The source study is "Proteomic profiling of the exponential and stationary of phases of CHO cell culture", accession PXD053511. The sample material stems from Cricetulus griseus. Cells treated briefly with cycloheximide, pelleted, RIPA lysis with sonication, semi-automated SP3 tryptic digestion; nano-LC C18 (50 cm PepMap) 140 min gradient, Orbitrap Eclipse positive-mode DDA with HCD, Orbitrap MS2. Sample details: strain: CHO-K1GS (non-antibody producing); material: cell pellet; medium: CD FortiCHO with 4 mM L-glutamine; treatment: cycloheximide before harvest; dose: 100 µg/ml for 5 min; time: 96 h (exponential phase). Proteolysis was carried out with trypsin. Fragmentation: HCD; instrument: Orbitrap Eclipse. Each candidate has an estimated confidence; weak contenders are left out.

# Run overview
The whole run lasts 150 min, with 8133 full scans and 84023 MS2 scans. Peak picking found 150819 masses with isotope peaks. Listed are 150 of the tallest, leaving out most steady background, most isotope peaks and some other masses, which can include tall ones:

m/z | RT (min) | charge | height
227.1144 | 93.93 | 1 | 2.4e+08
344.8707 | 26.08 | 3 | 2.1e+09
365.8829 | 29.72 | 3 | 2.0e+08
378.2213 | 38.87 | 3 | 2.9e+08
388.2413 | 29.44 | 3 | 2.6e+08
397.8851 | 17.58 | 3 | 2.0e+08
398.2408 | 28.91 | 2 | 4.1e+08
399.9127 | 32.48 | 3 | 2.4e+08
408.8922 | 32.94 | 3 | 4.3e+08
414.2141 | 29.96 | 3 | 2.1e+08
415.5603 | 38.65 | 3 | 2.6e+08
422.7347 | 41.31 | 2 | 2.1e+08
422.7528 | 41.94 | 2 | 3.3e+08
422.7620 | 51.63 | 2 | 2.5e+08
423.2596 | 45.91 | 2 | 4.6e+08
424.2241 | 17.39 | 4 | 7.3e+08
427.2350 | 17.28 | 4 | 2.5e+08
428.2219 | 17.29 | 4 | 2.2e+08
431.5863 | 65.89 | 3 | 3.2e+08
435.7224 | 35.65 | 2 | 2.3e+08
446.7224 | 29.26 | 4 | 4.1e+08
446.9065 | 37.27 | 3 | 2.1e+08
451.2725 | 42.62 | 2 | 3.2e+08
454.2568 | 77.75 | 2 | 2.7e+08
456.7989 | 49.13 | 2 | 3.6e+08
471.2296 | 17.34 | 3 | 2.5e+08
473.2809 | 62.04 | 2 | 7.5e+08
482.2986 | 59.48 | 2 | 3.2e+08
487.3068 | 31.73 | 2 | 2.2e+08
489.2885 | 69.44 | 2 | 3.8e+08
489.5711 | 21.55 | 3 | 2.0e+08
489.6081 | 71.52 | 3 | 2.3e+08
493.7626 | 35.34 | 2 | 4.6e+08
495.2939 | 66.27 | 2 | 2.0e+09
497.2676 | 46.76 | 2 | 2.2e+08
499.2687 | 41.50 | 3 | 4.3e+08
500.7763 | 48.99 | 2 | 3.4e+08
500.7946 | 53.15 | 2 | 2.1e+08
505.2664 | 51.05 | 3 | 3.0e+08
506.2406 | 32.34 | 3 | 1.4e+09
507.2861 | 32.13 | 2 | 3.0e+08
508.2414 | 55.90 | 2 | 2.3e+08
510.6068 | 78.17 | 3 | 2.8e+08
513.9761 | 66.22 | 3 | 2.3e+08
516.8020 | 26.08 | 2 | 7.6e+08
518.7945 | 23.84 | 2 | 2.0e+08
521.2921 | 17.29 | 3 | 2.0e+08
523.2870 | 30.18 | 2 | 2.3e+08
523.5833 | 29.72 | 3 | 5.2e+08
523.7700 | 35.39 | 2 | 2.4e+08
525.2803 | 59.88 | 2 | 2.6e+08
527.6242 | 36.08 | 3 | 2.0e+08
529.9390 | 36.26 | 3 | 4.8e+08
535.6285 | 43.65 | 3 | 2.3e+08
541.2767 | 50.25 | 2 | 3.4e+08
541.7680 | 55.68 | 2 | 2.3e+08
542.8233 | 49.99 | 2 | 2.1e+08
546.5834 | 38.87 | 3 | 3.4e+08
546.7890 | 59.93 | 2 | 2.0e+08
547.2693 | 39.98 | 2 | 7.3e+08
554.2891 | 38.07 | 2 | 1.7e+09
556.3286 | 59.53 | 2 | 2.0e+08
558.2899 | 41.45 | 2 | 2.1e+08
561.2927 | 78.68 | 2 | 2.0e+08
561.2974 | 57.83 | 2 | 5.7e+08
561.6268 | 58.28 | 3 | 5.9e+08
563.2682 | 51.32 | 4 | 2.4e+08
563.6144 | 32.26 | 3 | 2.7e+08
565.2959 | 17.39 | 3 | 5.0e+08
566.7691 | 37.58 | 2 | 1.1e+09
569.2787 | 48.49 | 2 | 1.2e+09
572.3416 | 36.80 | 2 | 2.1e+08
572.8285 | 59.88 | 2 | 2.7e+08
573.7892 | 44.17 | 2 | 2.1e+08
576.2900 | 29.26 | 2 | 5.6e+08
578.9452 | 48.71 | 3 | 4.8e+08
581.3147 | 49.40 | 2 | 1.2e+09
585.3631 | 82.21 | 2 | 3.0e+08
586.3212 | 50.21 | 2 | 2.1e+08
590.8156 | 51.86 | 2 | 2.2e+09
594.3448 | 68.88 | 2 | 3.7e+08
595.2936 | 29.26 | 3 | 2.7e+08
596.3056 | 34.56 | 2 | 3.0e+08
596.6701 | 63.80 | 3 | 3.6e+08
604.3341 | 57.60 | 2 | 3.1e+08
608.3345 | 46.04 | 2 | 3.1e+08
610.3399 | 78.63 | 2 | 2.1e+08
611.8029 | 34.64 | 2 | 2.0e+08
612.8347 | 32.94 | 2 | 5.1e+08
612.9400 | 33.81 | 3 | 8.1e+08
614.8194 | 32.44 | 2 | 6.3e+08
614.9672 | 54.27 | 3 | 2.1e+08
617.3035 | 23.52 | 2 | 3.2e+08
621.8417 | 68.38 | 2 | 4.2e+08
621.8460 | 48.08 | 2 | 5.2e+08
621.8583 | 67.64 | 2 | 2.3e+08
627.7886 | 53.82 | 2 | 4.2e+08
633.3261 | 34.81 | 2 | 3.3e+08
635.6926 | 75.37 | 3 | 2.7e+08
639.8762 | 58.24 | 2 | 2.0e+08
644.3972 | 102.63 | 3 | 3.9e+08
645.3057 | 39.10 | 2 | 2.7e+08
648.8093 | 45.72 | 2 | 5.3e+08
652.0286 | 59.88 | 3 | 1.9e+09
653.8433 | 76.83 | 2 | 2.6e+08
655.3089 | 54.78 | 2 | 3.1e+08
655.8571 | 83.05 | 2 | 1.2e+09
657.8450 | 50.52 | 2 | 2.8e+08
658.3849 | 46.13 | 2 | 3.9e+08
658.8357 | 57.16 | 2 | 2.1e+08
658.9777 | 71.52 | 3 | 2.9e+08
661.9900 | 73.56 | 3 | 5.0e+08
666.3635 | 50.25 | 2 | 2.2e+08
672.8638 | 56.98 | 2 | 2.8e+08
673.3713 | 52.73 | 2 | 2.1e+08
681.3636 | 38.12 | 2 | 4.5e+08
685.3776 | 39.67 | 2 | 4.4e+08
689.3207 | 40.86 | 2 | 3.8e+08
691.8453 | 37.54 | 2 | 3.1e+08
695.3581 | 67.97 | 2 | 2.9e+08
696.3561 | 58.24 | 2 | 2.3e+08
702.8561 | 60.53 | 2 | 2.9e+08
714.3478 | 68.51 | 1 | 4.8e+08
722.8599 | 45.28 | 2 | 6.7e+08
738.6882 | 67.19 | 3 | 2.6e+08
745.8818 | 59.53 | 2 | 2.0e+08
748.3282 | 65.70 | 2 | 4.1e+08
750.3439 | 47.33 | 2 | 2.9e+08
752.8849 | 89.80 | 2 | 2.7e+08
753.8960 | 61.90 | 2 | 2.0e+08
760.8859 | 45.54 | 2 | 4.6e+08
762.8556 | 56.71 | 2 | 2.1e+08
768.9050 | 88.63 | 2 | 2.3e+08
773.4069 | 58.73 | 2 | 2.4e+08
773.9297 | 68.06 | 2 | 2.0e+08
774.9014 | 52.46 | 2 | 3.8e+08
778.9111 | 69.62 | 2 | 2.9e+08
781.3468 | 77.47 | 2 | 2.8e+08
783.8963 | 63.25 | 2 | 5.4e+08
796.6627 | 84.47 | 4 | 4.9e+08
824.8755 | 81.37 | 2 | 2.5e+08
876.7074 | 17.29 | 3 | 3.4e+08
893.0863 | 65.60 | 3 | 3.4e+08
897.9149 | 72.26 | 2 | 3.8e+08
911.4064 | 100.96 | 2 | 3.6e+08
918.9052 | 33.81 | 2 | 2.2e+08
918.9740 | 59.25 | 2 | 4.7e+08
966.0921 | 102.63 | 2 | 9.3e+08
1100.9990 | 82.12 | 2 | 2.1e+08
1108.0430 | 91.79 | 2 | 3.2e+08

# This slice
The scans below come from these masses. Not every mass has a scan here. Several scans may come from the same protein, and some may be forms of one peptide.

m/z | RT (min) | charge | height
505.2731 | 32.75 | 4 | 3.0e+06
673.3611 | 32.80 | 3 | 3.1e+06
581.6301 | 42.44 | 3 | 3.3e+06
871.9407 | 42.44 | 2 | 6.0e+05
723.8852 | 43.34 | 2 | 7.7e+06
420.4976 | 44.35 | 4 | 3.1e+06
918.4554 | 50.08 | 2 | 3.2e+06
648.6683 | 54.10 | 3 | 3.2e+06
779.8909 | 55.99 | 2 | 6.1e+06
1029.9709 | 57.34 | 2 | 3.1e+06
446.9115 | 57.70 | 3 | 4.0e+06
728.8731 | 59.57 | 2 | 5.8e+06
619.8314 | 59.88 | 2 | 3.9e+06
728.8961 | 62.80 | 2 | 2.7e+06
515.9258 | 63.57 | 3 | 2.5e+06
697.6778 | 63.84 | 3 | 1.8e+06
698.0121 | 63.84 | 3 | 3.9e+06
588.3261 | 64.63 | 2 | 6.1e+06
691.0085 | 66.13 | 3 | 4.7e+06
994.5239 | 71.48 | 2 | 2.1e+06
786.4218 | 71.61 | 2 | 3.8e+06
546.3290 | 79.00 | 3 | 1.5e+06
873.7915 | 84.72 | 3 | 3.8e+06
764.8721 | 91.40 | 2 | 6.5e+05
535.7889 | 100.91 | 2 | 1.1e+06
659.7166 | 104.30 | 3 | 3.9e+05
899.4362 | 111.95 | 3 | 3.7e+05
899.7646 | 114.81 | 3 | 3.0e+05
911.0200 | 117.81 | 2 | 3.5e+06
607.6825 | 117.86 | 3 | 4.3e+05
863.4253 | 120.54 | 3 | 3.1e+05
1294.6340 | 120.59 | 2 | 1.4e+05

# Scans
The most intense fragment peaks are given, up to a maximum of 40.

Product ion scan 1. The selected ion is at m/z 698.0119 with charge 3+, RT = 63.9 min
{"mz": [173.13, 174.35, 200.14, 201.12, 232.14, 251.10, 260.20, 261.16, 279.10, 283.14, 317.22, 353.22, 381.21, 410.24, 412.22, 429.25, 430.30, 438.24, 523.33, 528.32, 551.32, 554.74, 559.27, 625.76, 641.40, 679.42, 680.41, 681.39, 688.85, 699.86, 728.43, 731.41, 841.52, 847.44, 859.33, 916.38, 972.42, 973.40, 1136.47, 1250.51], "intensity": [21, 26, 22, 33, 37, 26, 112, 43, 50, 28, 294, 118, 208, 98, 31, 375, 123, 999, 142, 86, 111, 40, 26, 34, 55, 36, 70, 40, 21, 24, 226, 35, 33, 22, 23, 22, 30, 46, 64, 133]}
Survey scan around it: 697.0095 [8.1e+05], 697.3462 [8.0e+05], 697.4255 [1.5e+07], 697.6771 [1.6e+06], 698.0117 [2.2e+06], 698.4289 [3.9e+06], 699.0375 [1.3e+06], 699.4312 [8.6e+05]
Top candidate: YDIAGHSGDGYNISLVPANK selected as M+1
Probability: 99%
Protein: von Willebrand factor A domain-containing protein 8 (Vwa8, G3HGT4)
Fragment assignments:
a2	251.10
y2	261.16
b2	279.10
int. PAN	283.14
y4-NH3	412.22
y4	429.25
y5	528.32
b12++	625.76
y6	641.40
y7	728.43
y8	841.52
b9	916.38
b10	973.40
b11	1136.47
b12	1250.51

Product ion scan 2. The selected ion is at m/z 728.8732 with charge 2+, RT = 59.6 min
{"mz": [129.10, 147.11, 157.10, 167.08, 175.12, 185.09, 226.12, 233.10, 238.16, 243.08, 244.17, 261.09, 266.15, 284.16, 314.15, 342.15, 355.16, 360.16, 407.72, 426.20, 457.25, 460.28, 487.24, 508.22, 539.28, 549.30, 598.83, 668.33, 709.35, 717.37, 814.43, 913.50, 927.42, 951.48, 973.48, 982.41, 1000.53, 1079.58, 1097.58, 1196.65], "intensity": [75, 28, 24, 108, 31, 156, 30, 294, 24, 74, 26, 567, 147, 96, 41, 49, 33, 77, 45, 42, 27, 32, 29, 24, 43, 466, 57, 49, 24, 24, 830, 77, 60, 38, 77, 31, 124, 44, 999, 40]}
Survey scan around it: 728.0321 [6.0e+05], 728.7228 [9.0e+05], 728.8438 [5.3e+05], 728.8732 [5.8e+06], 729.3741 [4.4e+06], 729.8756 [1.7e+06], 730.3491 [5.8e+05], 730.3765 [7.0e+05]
Top candidate: EMVPSVPQEALEK
Probability: 99%
Protein: von Willebrand factor A domain-containing protein 8 (Vwa8, G3HGT4)
Fragment assignments:
y1-H2O	129.10
y1	147.11
int. PS-CO	157.10
int. PS-H2O	167.08
int. PS	185.09
int. PQ	226.12
a2	233.10
b2-H2O	243.08
b2	261.09
int. VPS-H2O	266.15
int. VPS	284.16
b3-H2O	342.15
int. PQE	355.16
b3	360.16
y7++	407.72
int. PQEA	426.20
y8++	457.25
y4	460.28
int. PQEAL	539.28
y10++	549.30
y11++	598.83
int. PQEALE	668.33
y6	717.37
y7	814.43
y8	913.50
y9	1000.53
y10-H2O	1079.58
y10	1097.58
y11	1196.65

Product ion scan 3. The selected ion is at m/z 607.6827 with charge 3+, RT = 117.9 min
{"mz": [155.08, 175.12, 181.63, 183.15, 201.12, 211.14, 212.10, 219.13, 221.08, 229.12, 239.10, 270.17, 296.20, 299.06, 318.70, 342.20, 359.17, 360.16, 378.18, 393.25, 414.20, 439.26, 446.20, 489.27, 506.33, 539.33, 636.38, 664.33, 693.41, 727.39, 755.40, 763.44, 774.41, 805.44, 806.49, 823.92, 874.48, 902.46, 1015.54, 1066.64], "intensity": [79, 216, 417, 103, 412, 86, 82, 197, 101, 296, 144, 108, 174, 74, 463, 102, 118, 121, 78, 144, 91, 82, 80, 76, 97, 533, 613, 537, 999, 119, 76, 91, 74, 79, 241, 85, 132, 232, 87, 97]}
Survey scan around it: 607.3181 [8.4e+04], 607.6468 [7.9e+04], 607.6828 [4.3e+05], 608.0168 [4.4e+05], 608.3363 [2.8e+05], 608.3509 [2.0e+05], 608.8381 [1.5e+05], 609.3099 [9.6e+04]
Top candidate: DLLGQDIFLIGPPGPLR
Probability: 99%
Protein: von Willebrand factor A domain-containing protein 8 (Vwa8, G3HGT4)
Fragment assignments:
int. GP	155.08
y1	175.12
int. PL-CO	183.15
a2	201.12
int. PL	211.14
b2	229.12
y5++	270.17
y6++	318.70
b3	342.20
int. LGQD	414.20
int. DIFL	489.27
y5	539.33
y6	636.38
y7	693.41
b7	755.40
y8	806.49
b8	902.46
b9	1015.54
y10	1066.64

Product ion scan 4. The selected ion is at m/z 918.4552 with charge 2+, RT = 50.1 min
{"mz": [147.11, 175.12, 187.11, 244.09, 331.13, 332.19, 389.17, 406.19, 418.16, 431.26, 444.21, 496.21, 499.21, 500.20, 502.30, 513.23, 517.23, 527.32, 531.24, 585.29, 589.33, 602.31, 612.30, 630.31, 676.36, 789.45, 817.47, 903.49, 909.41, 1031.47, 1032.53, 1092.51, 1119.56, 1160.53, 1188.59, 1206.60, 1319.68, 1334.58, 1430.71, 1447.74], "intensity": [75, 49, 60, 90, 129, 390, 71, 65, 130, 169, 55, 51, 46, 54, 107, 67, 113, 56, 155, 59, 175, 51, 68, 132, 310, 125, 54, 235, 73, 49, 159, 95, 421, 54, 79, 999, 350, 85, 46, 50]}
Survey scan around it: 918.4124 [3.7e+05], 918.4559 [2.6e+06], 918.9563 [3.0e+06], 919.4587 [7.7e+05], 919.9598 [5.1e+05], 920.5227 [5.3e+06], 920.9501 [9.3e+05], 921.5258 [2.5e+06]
Top candidate: VSSDQLSSENLSSAVGQK
Probability: 99%
Protein: von Willebrand factor A domain-containing protein 8 (Vwa8, G3HGT4)
Fragment assignments:
y1	147.11
b2	187.11
int. DQ	244.09
int. SDQ	331.13
y3	332.19
b4	389.17
int. SSDQ	418.16
y4	431.26
int. SDQL	444.21
b5-H2O	499.21
b5-NH3	500.20
y5	502.30
b5	517.23
y6	589.33
a6	602.31
b6-H2O	612.30
b6	630.31
y7	676.36
y8	789.45
y9	903.49
y10	1032.53
y11	1119.56
b11	1160.53
y12-H2O	1188.59
y12	1206.60
y13	1319.68
y14-NH3	1430.71
y14	1447.74

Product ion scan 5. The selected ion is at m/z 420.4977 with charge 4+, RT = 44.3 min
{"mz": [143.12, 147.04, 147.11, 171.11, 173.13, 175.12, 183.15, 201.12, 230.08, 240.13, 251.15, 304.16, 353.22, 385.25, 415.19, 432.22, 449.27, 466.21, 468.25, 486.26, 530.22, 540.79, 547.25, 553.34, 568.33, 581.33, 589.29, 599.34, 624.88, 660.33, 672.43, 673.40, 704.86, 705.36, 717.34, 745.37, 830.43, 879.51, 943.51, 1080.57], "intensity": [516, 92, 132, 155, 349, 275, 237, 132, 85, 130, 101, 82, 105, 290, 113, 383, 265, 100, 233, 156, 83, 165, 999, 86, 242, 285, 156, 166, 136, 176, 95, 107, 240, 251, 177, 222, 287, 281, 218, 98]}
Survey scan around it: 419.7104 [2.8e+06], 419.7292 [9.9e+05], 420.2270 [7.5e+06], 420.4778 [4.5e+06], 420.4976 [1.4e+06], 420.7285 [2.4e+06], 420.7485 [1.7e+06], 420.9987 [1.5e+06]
Top candidate: YGIPIGAKPTNVHLAK
Probability: 90%
Protein: von Willebrand factor A domain-containing protein 8 (Vwa8, G3HGT4)
Fragment assignments:
y1	147.11
y2-NH3	201.12
y11++	568.33
y12++	624.88
y13++	673.40
y8	879.51
Further peaks fit a co-eluting peptide: VAVNDVHLLQYNHR, 4+, precursor 420.23. Ions: b2 171.11, y1 175.12, y4 589.29, y5 717.34, y6 830.43, y7 943.51, y8 1080.57

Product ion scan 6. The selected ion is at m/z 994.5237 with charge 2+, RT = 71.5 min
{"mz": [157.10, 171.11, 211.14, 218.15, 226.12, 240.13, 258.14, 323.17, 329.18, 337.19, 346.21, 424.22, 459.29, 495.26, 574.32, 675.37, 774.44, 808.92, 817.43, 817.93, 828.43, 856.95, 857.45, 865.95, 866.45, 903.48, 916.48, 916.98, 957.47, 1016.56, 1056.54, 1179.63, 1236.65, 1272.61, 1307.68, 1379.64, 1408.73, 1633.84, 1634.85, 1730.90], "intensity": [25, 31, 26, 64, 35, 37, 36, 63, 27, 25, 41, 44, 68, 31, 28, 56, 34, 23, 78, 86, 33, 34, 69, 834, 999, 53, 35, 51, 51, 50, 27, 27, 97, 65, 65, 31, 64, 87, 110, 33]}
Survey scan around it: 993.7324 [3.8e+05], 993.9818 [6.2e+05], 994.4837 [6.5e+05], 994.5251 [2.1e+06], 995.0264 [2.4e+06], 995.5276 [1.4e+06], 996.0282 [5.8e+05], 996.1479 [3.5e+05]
Top candidate: GVTPPQTAGYIEVTDLQAK
Probability: 99%
Protein: von Willebrand factor A domain-containing protein 8 (Vwa8, G3HGT4)
Fragment assignments:
b2	157.10
y2	218.15
int. PQ	226.12
b3-H2O	240.13
b3	258.14
int. PPQ	323.17
y3-NH3	329.18
b4-H2O	337.19
y3	346.21
int. TPPQ	424.22
y4	459.29
int. PPQTA	495.26
y5	574.32
y6	675.37
y7	774.44
y15-NH3++	808.92
y15++	817.43
y15++ isotope	817.93
y16-H2O++	856.95
y16-NH3++	857.45
y16++	865.95
y16++ isotope	866.45
y8	903.48
y17++	916.48
y17++ isotope	916.98
y9	1016.56
y10	1179.63
y11	1236.65
y12	1307.68
y13	1408.73
y15	1633.84
y15 isotope	1634.85
y16	1730.90

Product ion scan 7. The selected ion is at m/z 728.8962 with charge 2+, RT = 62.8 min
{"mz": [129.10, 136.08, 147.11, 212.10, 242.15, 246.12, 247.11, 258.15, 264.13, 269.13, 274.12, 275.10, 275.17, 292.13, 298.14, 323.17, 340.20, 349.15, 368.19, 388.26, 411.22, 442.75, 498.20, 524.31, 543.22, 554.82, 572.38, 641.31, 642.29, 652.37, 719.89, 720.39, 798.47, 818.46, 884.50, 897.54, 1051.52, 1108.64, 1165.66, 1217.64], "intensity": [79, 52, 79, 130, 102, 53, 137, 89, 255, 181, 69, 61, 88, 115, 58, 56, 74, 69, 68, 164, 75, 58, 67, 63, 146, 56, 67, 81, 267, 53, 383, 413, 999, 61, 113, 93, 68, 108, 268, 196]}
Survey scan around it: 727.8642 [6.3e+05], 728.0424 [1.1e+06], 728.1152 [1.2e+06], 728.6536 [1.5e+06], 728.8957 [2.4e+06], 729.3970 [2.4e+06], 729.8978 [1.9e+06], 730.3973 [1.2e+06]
Top candidate: QYGPNVPEAILQK
Probability: 99%
Protein: von Willebrand factor A domain-containing protein 8 (Vwa8, G3HGT4)
Fragment assignments:
y1-H2O	129.10
imm(Y)	136.08
y1	147.11
int. PN	212.10
int. LQ	242.15
y2-NH3	258.15
a2	264.13
int. GPN	269.13
b2-H2O	274.12
b2-NH3	275.10
y2	275.17
b2	292.13
int. PEA	298.14
b3	349.15
int. GPNV	368.19
y3	388.26
int. PEAI	411.22
int. PEAIL	524.31
b5-NH3	543.22
y10++	554.82
y5	572.38
b6-H2O	641.31
b6-NH3	642.29
int. PEAILQ	652.37
precursor-H2O++	719.89
precursor-H2O++ isotope	720.39
y7	798.47
y8	897.54
b10-H2O	1051.52
y10	1108.64
y11	1165.66

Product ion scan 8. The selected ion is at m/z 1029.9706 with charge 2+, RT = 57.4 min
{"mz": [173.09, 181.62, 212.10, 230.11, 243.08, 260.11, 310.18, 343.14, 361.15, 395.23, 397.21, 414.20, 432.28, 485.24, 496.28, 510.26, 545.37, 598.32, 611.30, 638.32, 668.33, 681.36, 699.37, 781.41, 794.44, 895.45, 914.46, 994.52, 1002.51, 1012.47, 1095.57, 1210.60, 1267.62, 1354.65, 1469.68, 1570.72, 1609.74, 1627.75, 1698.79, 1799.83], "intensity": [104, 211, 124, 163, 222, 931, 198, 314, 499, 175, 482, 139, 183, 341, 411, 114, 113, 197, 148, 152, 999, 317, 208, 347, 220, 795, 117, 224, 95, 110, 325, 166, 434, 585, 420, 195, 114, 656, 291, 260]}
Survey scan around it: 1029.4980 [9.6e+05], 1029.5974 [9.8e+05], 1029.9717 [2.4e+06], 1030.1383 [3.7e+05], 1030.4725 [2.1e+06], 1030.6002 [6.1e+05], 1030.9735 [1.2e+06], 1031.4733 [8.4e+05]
Top candidate: MQTAGTDSGDTVNIGDVSYK
Probability: 99%
Protein: von Willebrand factor A domain-containing protein 8 (Vwa8, G3HGT4)
Fragment assignments:
int. TA	173.09
int. QT-H2O	212.10
int. QT	230.11
b2-NH3	243.08
b2	260.11
y2	310.18
b3-H2O	343.14
b3	361.15
y3	397.21
y4	496.28
y5	611.30
y6	668.33
y7	781.41
y8	895.45
y9	994.52
y10	1095.57
y11	1210.60
y12	1267.62
y13	1354.65
y14	1469.68
y15	1570.72
y16-H2O	1609.74
y16	1627.75
y17	1698.79
y18	1799.83

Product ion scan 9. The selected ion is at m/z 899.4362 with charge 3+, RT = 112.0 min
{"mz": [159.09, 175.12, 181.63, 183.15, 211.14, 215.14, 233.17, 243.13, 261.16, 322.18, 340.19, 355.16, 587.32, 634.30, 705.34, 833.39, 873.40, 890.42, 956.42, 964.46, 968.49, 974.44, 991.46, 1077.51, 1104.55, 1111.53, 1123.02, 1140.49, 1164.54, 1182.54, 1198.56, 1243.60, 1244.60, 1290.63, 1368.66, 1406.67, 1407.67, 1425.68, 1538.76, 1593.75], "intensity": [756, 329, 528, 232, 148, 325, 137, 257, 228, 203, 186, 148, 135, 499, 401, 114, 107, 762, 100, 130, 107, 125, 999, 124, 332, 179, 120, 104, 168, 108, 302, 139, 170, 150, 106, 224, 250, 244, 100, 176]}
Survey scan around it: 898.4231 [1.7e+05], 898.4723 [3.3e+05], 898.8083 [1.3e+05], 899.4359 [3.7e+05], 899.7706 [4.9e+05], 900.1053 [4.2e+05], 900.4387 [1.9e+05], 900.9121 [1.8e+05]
Top candidate: ELPLPEQTFMGYWITGQAGNGMQK
Probability: 90%
Protein: von Willebrand factor A domain-containing protein 8 (Vwa8, G3HGT4)
Fragment assignments:
imm(W)	159.09
int. LP-CO	183.15
int. LP	211.14
a2	215.14
b2	243.13
b3-H2O	322.18
b3	340.19
int. PEQ	355.16
y6	634.30
y7	705.34
y8	833.39
y9	890.42
y10-NH3	974.44
y10	991.46
y11	1104.55
b11	1243.60
b11 isotope	1244.60
y12	1290.63
b12	1406.67
b12 isotope	1407.67

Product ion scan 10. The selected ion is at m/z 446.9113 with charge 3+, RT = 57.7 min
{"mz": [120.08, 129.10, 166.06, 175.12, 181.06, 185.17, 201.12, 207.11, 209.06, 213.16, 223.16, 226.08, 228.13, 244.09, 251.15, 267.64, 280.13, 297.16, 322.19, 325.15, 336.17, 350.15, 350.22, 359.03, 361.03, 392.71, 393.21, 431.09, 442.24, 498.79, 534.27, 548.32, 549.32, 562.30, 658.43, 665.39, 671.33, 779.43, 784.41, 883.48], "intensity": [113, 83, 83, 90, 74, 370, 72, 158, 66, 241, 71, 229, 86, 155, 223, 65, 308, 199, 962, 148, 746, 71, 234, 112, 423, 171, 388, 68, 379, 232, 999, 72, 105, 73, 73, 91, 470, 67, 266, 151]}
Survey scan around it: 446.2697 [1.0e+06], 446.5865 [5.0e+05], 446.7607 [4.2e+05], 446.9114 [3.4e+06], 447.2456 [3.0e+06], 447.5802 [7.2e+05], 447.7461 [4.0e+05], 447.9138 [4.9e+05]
Top candidate: ENVIVIHPDFR
Probability: 99%
Protein: von Willebrand factor A domain-containing protein 8 (Vwa8, G3HGT4)
Fragment assignments:
imm(F)	120.08
y1	175.12
int. VI-CO	185.17
int. VI	213.16
int. IH-CO	223.16
b2-H2O	226.08
b2	244.09
int. IH	251.15
y4++	267.64
y2	322.19
b3-H2O	325.15
y5++	336.17
int. HPD	350.15
int. VIH	350.22
y6++	392.71
y7++	442.24
y8++	498.79
y4	534.27
y9++	548.32
y5	671.33
y6	784.41
y7	883.48

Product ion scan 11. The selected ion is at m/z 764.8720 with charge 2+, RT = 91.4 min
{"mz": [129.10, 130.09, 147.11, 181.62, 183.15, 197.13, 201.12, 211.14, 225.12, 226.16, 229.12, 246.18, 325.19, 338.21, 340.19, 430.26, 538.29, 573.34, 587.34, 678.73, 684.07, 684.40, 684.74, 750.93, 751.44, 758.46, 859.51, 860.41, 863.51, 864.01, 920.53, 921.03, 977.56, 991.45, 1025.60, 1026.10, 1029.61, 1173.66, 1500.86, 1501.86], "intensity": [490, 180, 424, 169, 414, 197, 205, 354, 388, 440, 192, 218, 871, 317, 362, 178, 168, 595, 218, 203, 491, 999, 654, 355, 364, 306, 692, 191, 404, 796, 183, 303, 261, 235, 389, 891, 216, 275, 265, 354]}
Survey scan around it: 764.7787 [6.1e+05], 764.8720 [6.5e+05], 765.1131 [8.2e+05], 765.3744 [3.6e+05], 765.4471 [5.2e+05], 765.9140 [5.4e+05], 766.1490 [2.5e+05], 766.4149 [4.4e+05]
Top candidate: [Gln->pyro-Glu]-QLLAEMMQSHMVK
Probability: 99%
Protein: von Willebrand factor A domain-containing protein 8 (Vwa8, G3HGT4)
Fragment assignments:
y1-H2O	129.10
y1-NH3	130.09
y1	147.11
a2	197.13
b2	225.12
y2	246.18
b3	338.21
b5	538.29
y7	860.41
y8	991.45

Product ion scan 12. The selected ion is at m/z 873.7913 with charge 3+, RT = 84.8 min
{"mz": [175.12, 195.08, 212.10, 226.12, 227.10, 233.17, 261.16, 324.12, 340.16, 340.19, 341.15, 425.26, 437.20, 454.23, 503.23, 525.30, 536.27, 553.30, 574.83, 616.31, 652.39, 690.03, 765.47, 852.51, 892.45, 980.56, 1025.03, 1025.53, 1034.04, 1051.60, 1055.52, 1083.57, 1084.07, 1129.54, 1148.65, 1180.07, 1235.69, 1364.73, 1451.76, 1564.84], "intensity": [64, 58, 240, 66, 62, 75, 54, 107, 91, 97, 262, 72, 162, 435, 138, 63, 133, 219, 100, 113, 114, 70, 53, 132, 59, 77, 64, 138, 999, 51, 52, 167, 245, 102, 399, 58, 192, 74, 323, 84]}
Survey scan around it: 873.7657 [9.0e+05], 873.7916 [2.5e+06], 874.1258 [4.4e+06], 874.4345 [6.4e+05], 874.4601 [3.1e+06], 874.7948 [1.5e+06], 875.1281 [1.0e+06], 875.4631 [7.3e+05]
Top candidate: NPELVPQNYISESPAQSIVQHLR
Probability: 99%
Protein: von Willebrand factor A domain-containing protein 8 (Vwa8, G3HGT4)
Fragment assignments:
y1	175.12
b2-NH3	195.08
b2	212.10
int. PQ	226.12
int. PE	227.10
b3-NH3	324.12
int. PQN	340.16
int. PEL	340.19
b3	341.15
y3	425.26
b4-NH3	437.20
b4	454.23
int. PQNY	503.23
a5	525.30
b5-NH3	536.27
b5	553.30
y10++	574.83
int. PQNYI	616.31
y5	652.39
y6	765.47
y7	852.51
b8	892.45
y8	980.56
y18-H2O++	1025.03
y18-NH3++	1025.53
y18++	1034.04
y9	1051.60
b9	1055.52
y19++	1083.57
y19++ isotope	1084.07
y10	1148.65
y11	1235.69
y12	1364.73
y13	1451.76
y14	1564.84

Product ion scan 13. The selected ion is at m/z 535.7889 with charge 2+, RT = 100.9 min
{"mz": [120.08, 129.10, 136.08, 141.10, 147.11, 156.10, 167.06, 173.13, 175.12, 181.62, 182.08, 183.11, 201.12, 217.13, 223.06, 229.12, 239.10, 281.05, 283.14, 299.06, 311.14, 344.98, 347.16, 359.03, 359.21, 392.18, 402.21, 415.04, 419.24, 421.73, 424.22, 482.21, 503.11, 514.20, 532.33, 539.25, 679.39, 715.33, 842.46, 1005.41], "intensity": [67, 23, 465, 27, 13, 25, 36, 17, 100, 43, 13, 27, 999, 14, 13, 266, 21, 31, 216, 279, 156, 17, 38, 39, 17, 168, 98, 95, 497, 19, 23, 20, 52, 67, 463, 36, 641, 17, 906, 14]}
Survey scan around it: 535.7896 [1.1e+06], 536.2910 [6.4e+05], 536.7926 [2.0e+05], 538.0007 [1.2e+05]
Top candidate: DIYFLPFR
Probability: 99%
Protein: von Willebrand factor A domain-containing protein 8 (Vwa8, G3HGT4)
Fragment assignments:
imm(F)	120.08
imm(Y)	136.08
y1	175.12
a2	201.12
b2	229.12
int. YF-CO	283.14
int. YF	311.14
b3	392.18
y3-NH3	402.21
y3	419.24
y6++	421.73
int. IYF	424.22
y4	532.33
b4	539.25
y5	679.39
y6	842.46

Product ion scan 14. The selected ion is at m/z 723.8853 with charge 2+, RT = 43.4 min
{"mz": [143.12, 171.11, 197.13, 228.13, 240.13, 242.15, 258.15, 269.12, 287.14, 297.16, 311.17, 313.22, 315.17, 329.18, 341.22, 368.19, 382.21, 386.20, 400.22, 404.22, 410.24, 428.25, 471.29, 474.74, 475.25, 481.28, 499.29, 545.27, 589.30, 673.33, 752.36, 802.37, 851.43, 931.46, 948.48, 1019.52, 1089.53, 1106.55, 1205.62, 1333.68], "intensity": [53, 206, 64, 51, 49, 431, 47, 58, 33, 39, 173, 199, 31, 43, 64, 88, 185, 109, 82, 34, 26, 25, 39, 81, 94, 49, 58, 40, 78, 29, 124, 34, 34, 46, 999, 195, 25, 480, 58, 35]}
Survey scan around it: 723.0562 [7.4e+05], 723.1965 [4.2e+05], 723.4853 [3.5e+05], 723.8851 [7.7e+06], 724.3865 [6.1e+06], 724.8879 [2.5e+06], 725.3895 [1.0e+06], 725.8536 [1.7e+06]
Top candidate: IGAVSAPVYNAQEK
Probability: 99%
Protein: von Willebrand factor A domain-containing protein 8 (Vwa8, G3HGT4)
Fragment assignments:
a2	143.12
b2	171.11
int. PV	197.13
int. GAV	228.13
b3	242.15
y2-H2O	258.15
a4	313.22
int. GAVS	315.17
int. AVSA	329.18
b4	341.22
y3-H2O	386.20
y3	404.22
b5-H2O	410.24
b5	428.25
a6	471.29
y8++	474.74
y4	475.25
b6-H2O	481.28
b6	499.29
int. PVYNA	545.27
y5	589.30
int. PVYNAQ	673.33
y6	752.36
y7	851.43
y8-NH3	931.46
y8	948.48
y9	1019.52
y10-NH3	1089.53
y10	1106.55
y11	1205.62
y13	1333.68

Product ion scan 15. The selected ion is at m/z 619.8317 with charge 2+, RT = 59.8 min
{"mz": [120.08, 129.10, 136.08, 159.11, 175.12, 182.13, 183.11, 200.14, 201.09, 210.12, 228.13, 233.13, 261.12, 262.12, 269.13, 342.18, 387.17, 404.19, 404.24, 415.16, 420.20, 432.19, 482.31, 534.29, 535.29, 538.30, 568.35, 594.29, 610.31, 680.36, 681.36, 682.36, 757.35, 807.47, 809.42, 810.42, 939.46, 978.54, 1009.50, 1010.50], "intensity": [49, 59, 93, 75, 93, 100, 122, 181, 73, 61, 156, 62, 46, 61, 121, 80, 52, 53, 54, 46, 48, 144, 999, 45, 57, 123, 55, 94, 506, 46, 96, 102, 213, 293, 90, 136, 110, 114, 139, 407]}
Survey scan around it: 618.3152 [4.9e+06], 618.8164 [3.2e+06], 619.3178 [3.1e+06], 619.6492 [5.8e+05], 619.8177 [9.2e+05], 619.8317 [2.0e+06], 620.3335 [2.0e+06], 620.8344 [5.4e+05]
Top candidate: YPGNPLDPPLR
Probability: 99%
Protein: von Willebrand factor A domain-containing protein 8 (Vwa8, G3HGT4)
Fragment assignments:
imm(Y)	136.08
y1	175.12
a2	233.13
b2	261.12
int. PGN	269.13
a4	404.19
y7++	404.24
b4-NH3	415.16
b4	432.19
y4	482.31
y10++	538.30
int. PGNPLD	594.29
b7	757.35
y7	807.47
y9	978.54

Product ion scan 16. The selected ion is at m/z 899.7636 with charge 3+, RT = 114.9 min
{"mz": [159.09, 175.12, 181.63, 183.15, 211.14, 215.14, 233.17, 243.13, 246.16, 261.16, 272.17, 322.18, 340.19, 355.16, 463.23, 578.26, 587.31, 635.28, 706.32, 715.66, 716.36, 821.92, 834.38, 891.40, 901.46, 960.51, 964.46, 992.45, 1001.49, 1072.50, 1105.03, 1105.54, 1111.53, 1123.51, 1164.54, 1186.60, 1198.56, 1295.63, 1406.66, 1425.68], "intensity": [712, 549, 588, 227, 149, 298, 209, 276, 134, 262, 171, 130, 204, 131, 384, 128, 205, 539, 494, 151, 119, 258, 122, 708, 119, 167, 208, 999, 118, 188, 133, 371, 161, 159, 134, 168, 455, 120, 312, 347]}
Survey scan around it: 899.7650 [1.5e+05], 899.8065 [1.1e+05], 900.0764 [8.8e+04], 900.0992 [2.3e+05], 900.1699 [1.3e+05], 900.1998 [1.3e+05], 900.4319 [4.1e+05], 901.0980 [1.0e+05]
Against scan 9, the neutral mass is about 0.98 Da heavier. Shared peaks include that scan's b2, b3 and b12. Shifted by that mass: that scan's y6 to 635.28, y7 to 706.32, y8 to 834.38, y9 to 891.40, y10 to 992.45.
Top candidate: ELPLPEQTFMGYWITGQAGN[Deamidated]GMQK
Probability: 99%
Protein: von Willebrand factor A domain-containing protein 8 (Vwa8, G3HGT4)
Fragment assignments:
imm(W)	159.09
int. LP-CO	183.15
int. LP	211.14
a2	215.14
b2	243.13
b3-H2O	322.18
b3	340.19
int. PEQ	355.16
y4	463.23
y5	578.26
y6	635.28
y7	706.32
y8	834.38
y9	891.40
y10	992.45
y11	1105.54
b10	1186.60
b12	1406.66

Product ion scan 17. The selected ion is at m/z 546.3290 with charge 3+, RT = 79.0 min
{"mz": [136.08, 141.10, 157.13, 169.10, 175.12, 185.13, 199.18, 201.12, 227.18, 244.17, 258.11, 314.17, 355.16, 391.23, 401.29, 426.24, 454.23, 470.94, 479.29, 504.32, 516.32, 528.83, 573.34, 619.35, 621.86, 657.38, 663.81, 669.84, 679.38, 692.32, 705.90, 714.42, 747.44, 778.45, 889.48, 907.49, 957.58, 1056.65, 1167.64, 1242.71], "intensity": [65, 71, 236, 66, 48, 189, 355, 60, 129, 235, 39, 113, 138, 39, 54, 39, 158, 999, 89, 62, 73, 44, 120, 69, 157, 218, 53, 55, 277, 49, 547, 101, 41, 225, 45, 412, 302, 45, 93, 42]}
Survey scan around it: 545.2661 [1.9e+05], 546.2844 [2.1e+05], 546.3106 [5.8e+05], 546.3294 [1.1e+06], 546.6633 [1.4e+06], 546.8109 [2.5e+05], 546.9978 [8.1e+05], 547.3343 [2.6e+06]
Top candidate: ILPAGEVPLKDIFPK
Probability: 99%
Protein: von Willebrand factor A domain-containing protein 8 (Vwa8, G3HGT4)
Fragment assignments:
a2	199.18
b2	227.18
y2	244.17
int. AGE	258.11
int. PAGE	355.16
y3	391.23
int. PAGEV	454.23
y13+++	470.94
y8++	479.29
y4	504.32
y9++	528.83
y5	619.35
y11++	621.86
y12++	657.38
y13++	705.90
int. PLKDIF	714.42
y6	747.44
y8	957.58
y9	1056.65
y11	1242.71
Further peaks fit a co-eluting peptide: ALEVYDLIR, 2+, precursor 546.31. Ions: y1 175.12, b2 185.13, b3 314.17, y3 401.29, y4 516.32, y5 679.38, y6 778.45, y7 907.49

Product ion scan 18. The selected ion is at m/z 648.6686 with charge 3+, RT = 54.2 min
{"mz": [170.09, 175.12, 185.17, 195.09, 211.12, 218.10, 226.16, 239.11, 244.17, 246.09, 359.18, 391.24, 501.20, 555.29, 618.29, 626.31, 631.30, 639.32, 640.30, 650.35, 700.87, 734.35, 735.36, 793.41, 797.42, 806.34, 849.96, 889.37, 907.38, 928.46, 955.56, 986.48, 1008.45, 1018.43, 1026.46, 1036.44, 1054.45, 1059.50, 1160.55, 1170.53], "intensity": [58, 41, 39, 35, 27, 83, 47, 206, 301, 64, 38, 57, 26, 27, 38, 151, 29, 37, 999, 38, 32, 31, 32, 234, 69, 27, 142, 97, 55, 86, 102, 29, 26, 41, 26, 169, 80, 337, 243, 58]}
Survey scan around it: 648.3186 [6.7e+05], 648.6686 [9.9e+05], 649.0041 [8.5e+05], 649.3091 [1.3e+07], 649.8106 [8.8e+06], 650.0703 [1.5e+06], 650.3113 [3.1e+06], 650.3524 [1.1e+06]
Top candidate: NMIGQDSDKPVQITIER
Probability: 90%
Protein: von Willebrand factor A domain-containing protein 8 (Vwa8, G3HGT4)
Fragment assignments:
y1	175.12
a2	218.10
b2	246.09
b3	359.18
y12++	700.87
y14++	793.41
y15++	849.96
y8	955.56
Further peaks fit a co-eluting peptide: HTMMFSATFPK, 2+, precursor 649.31. Ions: b2 239.11, y2 244.17, y3 391.24, b4 501.20, y6 650.35, y7 797.42, b7 806.34, b8 907.38, y8 928.46, b9 1054.45, y9 1059.50, y10 1160.55

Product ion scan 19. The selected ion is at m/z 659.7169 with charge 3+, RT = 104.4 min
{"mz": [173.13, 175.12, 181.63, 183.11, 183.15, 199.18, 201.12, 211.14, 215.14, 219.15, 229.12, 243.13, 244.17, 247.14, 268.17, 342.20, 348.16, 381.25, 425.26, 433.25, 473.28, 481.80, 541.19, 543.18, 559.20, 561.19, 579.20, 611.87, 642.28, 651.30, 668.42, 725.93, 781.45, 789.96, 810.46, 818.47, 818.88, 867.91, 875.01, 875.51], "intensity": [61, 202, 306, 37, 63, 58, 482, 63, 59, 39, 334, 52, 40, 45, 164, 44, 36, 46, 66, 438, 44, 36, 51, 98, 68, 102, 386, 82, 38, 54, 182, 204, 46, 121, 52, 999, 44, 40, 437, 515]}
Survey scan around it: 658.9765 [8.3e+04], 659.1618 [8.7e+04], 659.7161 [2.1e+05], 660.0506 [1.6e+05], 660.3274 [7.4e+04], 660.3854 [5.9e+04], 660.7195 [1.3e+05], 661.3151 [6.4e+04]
Compared with scan 3, the neutral mass is about 156.10 Da heavier. Shared peaks include that scan's b2, b3 and y1.
Top candidate: DLLGQDIFLIGPPGPLRR
Probability: 99%
Protein: von Willebrand factor A domain-containing protein 8 (Vwa8, G3HGT4)
Fragment assignments:
y1	175.12
int. PL-CO	183.15
a2	201.12
int. PL	211.14
b2	229.12
int. IGP	268.17
b3	342.20
int. LIGP	381.25
y8++	425.26
y9-NH3++	473.28
y9++	481.80
y11++	611.87
y12++	668.42
y13++	725.93
y14-NH3++	781.45
y14++	789.96
y15++	818.47
y16++	875.01
y16++ isotope	875.51

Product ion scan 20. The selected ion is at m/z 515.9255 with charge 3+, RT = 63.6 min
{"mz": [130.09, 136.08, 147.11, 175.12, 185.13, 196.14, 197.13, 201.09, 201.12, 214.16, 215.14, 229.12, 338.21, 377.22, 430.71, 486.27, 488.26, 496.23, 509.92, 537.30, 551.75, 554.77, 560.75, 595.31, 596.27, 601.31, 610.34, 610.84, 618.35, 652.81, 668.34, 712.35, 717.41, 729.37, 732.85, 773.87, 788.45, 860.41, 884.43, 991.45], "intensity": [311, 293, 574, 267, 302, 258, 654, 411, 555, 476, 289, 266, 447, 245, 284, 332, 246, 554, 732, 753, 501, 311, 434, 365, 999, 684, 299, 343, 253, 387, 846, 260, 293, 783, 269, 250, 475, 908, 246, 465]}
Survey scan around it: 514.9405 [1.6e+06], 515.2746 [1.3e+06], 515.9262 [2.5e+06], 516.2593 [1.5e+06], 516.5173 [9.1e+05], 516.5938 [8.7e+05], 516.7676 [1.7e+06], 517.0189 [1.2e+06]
Against scan 11, the neutral mass is about 17.03 Da heavier. Recurring here: that scan's y1, y7 and y8.
Top candidate: QLLAEMMQSHMVK
Probability: 99%
Protein: von Willebrand factor A domain-containing protein 8 (Vwa8, G3HGT4)
Fragment assignments:
y1-NH3	130.09
y1	147.11
int. LA	185.13
int. AE	201.09
a2	214.16
b3-NH3	338.21
y3	377.22
y7++	430.71
y8++	496.23
precursor-H2O+++	509.92
b5-H2O	537.30
y9-H2O++	551.75
y9++	560.75
y10++	596.27
y5	601.31
y11++	652.81
b6-H2O	668.34
y6-NH3	712.35
y6	729.37
y7	860.41
y8	991.45

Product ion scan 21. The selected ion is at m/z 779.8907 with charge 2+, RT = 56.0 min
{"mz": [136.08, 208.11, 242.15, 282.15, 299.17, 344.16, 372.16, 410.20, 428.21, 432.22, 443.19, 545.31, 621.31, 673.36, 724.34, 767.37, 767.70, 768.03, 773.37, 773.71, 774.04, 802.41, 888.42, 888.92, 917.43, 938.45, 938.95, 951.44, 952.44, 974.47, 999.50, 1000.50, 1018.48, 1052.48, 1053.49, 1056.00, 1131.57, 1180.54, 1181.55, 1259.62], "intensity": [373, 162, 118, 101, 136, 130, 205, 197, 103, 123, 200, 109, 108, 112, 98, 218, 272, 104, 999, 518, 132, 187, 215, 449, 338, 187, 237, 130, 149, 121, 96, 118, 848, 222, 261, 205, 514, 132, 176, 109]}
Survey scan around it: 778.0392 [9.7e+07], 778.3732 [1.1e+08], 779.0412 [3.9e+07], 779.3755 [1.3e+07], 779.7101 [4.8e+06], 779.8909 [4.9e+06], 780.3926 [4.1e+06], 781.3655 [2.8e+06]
Top candidate: EGLQLTDEQLQER
Probability: 99%
Protein: von Willebrand factor A domain-containing protein 8 (Vwa8, G3HGT4)
Fragment assignments:
b3-H2O	282.15
int. GLQ	299.17
b4-H2O	410.20
b4	428.21
y3	432.22
y4	545.31
y10-H2O++	621.31
y5	673.36
y6	802.41
y7	917.43
y8	1018.48
y9	1131.57
y10	1259.62

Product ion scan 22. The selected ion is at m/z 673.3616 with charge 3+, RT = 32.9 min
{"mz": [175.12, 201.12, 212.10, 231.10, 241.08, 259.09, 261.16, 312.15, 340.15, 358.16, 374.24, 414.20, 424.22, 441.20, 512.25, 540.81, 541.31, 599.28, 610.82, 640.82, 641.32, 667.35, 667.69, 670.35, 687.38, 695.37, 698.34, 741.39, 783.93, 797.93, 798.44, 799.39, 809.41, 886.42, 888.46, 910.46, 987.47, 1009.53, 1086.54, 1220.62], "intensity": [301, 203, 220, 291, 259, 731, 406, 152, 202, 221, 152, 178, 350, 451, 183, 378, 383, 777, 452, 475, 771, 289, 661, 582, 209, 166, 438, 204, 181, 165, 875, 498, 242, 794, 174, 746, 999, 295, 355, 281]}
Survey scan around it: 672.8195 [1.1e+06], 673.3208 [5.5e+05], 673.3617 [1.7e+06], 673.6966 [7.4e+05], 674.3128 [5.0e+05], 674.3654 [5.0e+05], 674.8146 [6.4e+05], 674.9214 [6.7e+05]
Top candidate: RPSSLEKPNVTNTGIYGGK
Probability: 99%
Protein: von Willebrand factor A domain-containing protein 8 (Vwa8, G3HGT4)
Fragment assignments:
y3	261.16
y4	424.22
b5	541.31
y12++	610.82
precursor-H2O+++	667.35
precursor-NH3+++	667.69
b6	670.35
y7	695.37
b14++	741.39
b15++	797.93
b7	798.44
y8	809.41
y9	910.46
precursor++	1009.53
y12	1220.62
Further peaks fit a co-eluting peptide: EEVTSTVSSSYR, 2+, precursor 672.82. Ions: y1 175.12, b2 259.09, b3 358.16, y4 512.25, y5 599.28, y6 698.34, y7 799.39, y8 886.42, y9 987.47, y10 1086.54

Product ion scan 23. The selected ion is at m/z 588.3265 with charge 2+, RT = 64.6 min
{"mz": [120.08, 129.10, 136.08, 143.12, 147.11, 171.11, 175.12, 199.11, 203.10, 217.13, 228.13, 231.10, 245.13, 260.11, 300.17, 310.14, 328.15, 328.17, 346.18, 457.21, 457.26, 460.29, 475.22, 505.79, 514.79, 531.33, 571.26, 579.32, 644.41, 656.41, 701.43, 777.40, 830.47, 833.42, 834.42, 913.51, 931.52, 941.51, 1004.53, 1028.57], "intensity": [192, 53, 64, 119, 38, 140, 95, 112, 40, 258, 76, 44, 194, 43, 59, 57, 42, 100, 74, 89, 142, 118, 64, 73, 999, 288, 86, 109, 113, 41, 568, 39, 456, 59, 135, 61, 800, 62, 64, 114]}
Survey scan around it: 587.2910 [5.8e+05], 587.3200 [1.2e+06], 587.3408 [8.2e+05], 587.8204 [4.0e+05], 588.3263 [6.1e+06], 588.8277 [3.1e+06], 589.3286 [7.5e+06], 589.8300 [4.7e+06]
Top candidate: FPTEGLASVVR
Probability: 99%
Protein: von Willebrand factor A domain-containing protein 8 (Vwa8, G3HGT4)
Fragment assignments:
imm(F)	120.08
int. GL-CO	143.12
int. GL	171.11
y1	175.12
int. PT	199.11
int. TE-CO	203.10
a2	217.13
int. TE	231.10
b2	245.13
int. PTE-H2O	310.14
int. PTE	328.15
b3-H2O	328.17
b3	346.18
b4-H2O	457.21
y9-H2O++	457.26
y4	460.29
b4	475.22
y10-H2O++	505.79
y10++	514.79
y5	531.33
precursor-H2O++	579.32
y6	644.41
y7	701.43
y8	830.47
y9-H2O	913.51
y9	931.52
y10	1028.57

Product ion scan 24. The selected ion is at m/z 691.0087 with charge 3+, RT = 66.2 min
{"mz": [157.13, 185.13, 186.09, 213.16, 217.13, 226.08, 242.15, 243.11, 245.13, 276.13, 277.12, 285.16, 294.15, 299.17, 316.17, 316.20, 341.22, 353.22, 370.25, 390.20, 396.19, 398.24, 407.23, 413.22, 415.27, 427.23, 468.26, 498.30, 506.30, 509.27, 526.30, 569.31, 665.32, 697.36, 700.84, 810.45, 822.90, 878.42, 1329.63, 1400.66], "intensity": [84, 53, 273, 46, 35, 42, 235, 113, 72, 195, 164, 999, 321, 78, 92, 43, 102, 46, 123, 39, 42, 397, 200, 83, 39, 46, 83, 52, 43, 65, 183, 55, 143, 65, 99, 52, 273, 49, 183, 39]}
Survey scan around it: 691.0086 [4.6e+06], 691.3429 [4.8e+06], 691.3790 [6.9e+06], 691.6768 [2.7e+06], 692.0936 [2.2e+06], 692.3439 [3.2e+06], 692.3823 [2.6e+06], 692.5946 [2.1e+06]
Top candidate: AINQPFAPDC[Carbamidomethyl]FIQTPSHK
Probability: 99%
Protein: von Willebrand factor A domain-containing protein 8 (Vwa8, G3HGT4)
Fragment assignments:
a2	157.13
b2	185.13
int. PF-CO	217.13
int. IQ	242.15
int. NQ	243.11
int. PF	245.13
y5++	285.16
b3	299.17
int. PFA	316.17
b4	427.23
y4	468.26
y5	569.31
y11++	665.32
y6	697.36
y12++	700.84
y7	810.45
y14++	822.90
y15-NH3++	878.42
y11	1329.63
y12	1400.66

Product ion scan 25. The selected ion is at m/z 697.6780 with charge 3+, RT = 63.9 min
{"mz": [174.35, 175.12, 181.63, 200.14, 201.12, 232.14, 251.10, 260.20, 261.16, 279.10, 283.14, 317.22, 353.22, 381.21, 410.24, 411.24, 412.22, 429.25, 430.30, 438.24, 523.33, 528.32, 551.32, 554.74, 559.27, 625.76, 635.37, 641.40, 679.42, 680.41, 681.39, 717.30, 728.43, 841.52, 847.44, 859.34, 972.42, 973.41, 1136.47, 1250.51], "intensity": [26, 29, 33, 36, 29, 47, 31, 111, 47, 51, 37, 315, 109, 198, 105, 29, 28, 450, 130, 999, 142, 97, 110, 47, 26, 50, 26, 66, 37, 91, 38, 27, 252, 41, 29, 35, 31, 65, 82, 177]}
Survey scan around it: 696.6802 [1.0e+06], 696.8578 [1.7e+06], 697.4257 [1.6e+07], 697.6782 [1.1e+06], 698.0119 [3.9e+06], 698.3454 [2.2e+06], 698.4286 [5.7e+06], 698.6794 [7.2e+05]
Top candidate: YDIAGHSGDGYNISLVPANK
Probability: 90%
Protein: von Willebrand factor A domain-containing protein 8 (Vwa8, G3HGT4)
Fragment assignments:
a2	251.10
y2	261.16
b2	279.10
int. PAN	283.14
y4-H2O	411.24
y4-NH3	412.22
y4	429.25
y5	528.32
b12++	625.76
y6	641.40
b14-NH3++	717.30
y7	728.43
y8	841.52
b10	973.41
b11	1136.47
b12	1250.51

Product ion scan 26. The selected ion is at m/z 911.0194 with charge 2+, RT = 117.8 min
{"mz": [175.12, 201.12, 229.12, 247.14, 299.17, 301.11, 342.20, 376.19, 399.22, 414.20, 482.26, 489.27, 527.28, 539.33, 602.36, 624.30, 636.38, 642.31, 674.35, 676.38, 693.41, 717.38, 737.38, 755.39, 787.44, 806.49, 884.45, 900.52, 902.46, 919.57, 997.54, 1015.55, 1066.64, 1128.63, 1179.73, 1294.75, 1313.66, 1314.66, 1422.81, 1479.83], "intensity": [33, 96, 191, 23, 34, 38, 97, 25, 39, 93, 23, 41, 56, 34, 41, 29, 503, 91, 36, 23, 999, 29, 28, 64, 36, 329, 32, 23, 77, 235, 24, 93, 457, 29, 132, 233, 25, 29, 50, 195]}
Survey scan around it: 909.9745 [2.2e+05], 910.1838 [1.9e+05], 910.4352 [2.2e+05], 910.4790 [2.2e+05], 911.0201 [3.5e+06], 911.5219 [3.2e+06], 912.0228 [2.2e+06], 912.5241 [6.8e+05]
The same neutral mass as scan 3, in a different charge state and at about the same time. The peaks in common include that scan's b8, b9, y1, y5, y6, y7, y8 and y10.
Top candidate: DLLGQDIFLIGPPGPLR
Probability: 99%
Protein: von Willebrand factor A domain-containing protein 8 (Vwa8, G3HGT4)
Fragment assignments:
y1	175.12
a2	201.12
b2	229.12
int. LGQ	299.17
int. GQD	301.11
b3	342.20
int. DIF	376.19
b4	399.22
int. LGQD	414.20
int. DIFL	489.27
b5	527.28
y5	539.33
b6-H2O	624.30
y6	636.38
b6	642.31
y7-NH3	676.38
y7	693.41
b7-H2O	737.38
b7	755.39
y8	806.49
b8-H2O	884.45
b8	902.46
y9	919.57
b9-H2O	997.54
b9	1015.55
y10	1066.64
b10	1128.63
y11	1179.73
y12	1294.75
y13	1422.81
y14	1479.83

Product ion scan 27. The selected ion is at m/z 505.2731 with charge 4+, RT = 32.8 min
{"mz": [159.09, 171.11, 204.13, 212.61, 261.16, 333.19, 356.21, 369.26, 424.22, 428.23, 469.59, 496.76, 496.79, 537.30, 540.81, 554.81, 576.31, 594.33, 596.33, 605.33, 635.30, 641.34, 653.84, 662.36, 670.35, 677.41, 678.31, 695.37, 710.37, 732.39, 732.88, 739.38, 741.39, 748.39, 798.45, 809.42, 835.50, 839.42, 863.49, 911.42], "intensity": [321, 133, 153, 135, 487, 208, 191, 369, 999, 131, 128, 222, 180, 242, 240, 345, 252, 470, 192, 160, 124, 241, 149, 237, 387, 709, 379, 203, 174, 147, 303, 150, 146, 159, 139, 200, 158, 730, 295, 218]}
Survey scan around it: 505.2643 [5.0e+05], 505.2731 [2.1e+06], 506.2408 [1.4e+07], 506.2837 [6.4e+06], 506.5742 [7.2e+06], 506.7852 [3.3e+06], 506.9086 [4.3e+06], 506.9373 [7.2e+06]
The same neutral mass as scan 22, in a different charge state and at about the same time. Recurring here: that scan's b6, b7, b14++, y3, y4, y7 and y8.
Top candidate: RPSSLEKPNVTNTGIYGGK
Probability: 99%
Protein: von Willebrand factor A domain-containing protein 8 (Vwa8, G3HGT4)
Fragment assignments:
int. GI	171.11
y2	204.13
y4++	212.61
y3	261.16
y4	424.22
b4	428.23
b9-NH3++	496.76
y5	537.30
b10++	554.81
y6	594.33
b11-H2O++	596.33
b11++	605.33
b12-NH3++	653.84
b12++	662.36
b6	670.35
y7	695.37
b14-H2O++	732.39
b14-NH3++	732.88
b14++	741.39
b7	798.45
y8	809.42
Further peaks fit a co-eluting peptide: RVLPPNWK, 2+, precursor 505.30. Ions: y2 333.19, b3 369.26, y5 641.34, b6 677.41, b7 863.49

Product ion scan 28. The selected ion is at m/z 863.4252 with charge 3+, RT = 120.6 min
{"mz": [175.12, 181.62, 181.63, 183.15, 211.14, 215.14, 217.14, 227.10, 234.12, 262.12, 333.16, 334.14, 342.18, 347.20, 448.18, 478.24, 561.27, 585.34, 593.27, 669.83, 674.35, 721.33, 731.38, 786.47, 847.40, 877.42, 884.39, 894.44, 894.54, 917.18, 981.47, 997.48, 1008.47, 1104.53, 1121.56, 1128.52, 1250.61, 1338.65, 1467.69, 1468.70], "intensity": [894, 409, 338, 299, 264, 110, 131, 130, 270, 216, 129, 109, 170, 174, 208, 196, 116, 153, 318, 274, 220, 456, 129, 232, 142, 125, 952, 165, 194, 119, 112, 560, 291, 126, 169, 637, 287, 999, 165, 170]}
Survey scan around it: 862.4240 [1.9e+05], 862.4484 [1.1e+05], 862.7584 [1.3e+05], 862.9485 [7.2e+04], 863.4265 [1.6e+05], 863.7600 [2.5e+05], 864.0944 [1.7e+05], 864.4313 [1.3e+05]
Top candidate: NFADILGYNIEPIMLYQDMTAR
Probability: 99%
Protein: von Willebrand factor A domain-containing protein 8 (Vwa8, G3HGT4)
Fragment assignments:
y1	175.12
int. PI-CO	183.15
int. PI	211.14
int. EP	227.10
a2	234.12
b2	262.12
b3	333.16
int. FAD	334.14
int. PIM	342.18
y3	347.20
b4	448.18
y4	478.24
b5	561.27
y5	593.27
y11++	669.83
b6	674.35
y6	721.33
b7	731.38
b8-NH3	877.42
y7	884.39
b8	894.44
y8	997.48
b9	1008.47
b10-NH3	1104.53
b10	1121.56
y9	1128.52
b11	1250.61
y11	1338.65
y12	1467.69
y12 isotope	1468.70

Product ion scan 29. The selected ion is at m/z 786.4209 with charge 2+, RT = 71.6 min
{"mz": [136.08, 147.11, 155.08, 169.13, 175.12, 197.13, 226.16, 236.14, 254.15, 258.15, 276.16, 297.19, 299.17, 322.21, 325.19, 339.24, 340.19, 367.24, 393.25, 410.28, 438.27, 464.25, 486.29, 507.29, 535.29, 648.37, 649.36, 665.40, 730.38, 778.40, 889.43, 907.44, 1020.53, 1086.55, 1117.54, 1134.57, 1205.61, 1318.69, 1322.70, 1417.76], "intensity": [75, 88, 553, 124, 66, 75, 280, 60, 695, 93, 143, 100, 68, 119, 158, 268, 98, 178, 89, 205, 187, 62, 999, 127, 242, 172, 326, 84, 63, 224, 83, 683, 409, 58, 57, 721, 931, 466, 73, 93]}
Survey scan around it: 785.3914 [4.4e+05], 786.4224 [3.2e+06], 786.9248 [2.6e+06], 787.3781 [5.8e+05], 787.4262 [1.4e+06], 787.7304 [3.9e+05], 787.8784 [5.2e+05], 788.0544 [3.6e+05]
Top candidate: GPVLANIEEYPIEK
Probability: 99%
Protein: von Willebrand factor A domain-containing protein 8 (Vwa8, G3HGT4)
Fragment assignments:
imm(Y)	136.08
y1	147.11
b2	155.08
int. PV-CO	169.13
int. PV	197.13
a3	226.16
b3-H2O	236.14
b3	254.15
y2-H2O	258.15
y2	276.16
int. LAN	299.17
a4	339.24
int. PIE	340.19
b4	367.24
a5	410.28
b5	438.27
y4	486.29
b6-NH3	535.29
b7-NH3	648.37
y5	649.36
b7	665.40
y6	778.40
y7-H2O	889.43
y7	907.44
y8	1020.53
b10	1086.55
y9-NH3	1117.54
y9	1134.57
y10	1205.61
y11	1318.69
y12	1417.76

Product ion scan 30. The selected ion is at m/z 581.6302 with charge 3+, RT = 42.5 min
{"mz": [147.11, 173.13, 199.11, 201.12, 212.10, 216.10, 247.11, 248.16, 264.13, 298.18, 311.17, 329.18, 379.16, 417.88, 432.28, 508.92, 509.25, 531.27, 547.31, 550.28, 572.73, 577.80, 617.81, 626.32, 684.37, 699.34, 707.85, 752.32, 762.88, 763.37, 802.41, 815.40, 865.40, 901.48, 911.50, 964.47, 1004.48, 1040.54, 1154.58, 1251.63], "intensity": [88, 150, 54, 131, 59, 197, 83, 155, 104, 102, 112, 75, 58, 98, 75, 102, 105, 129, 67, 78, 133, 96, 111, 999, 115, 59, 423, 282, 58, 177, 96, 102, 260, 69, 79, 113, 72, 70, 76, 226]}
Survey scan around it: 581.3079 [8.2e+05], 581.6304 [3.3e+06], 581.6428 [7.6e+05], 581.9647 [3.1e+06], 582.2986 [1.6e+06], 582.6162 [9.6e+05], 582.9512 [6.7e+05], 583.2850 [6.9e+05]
Top candidate: LSQYPNENLHDAITK
Probability: 99%
Protein: von Willebrand factor A domain-containing protein 8 (Vwa8, G3HGT4)
Fragment assignments:
y1	147.11
a2	173.13
b2	201.12
int. PN	212.10
int. SQ	216.10
y2	248.16
b3-H2O	311.17
b3	329.18
int. SQY	379.16
y4	432.28
y5	547.31
y10++	577.80
y11-NH3++	617.81
y11++	626.32
y6	684.37
y12-NH3++	699.34
y12++	707.85
y13-H2O++	762.88
y13-NH3++	763.37
y14++	815.40
y8	911.50
y9	1040.54
y10	1154.58
y11	1251.63

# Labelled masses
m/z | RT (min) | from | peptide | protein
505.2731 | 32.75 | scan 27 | RPSSLEKPNVTNTGIYGGK | Vwa8
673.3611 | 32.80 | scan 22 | RPSSLEKPNVTNTGIYGGK | Vwa8
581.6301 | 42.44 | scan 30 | LSQYPNENLHDAITK | Vwa8
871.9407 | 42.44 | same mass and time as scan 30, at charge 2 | LSQYPNENLHDAITK | Vwa8
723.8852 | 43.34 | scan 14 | IGAVSAPVYNAQEK | Vwa8
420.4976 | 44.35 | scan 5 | YGIPIGAKPTNVHLAK | Vwa8
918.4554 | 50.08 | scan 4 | VSSDQLSSENLSSAVGQK | Vwa8
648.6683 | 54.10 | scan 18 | NMIGQDSDKPVQITIER | Vwa8
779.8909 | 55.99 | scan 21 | EGLQLTDEQLQER | Vwa8
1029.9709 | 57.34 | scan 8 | MQTAGTDSGDTVNIGDVSYK | Vwa8
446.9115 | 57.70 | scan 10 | ENVIVIHPDFR | Vwa8
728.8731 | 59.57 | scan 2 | EMVPSVPQEALEK | Vwa8
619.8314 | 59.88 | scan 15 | YPGNPLDPPLR | Vwa8
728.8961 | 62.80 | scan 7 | QYGPNVPEAILQK | Vwa8
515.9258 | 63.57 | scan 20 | QLLAEMMQSHMVK | Vwa8
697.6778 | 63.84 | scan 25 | YDIAGHSGDGYNISLVPANK | Vwa8
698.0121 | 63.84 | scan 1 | YDIAGHSGDGYNISLVPANK selected as M+1 | Vwa8
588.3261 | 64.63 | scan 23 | FPTEGLASVVR | Vwa8
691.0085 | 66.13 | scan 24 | AINQPFAPDC[Carbamidomethyl]FIQTPSHK | Vwa8
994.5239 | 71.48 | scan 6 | GVTPPQTAGYIEVTDLQAK | Vwa8
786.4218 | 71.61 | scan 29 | GPVLANIEEYPIEK | Vwa8
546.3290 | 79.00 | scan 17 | ILPAGEVPLKDIFPK | Vwa8
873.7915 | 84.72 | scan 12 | NPELVPQNYISESPAQSIVQHLR | Vwa8
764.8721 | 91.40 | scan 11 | [Gln->pyro-Glu]-QLLAEMMQSHMVK | Vwa8
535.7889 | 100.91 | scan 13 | DIYFLPFR | Vwa8
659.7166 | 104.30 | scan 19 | DLLGQDIFLIGPPGPLRR | Vwa8
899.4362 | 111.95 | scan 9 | ELPLPEQTFMGYWITGQAGNGMQK | Vwa8
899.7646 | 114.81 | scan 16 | ELPLPEQTFMGYWITGQAGN[Deamidated]GMQK | Vwa8
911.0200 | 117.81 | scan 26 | DLLGQDIFLIGPPGPLR | Vwa8
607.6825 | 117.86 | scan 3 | DLLGQDIFLIGPPGPLR | Vwa8
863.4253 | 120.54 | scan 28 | NFADILGYNIEPIMLYQDMTAR | Vwa8
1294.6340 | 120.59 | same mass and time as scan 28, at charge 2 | NFADILGYNIEPIMLYQDMTAR | Vwa8

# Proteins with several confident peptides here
- Scans 1, 2, 3, 4, 5, 6, 7, 8, 9, 10, 11, 12, 13, 14, 15, 16, 17, 18, 19, 20, 21, 22, 23, 24, 25, 26, 27, 28, 29 and 30: 25 peptides of von Willebrand factor A domain-containing protein 8 (Vwa8, G3HGT4). These scans cover residues 46-65, 71-93, 99-116, 247-257, 264-271, 410-440, 458-479, 554-566, 621-633, 668-682, 732-745, 887-897, 941-953, 989-999, 1022-1061, 1075-1088, 1334-1351, 1386-1404, 1427-1460, 1526-1542 and 1758-1777 of its 1905 residues.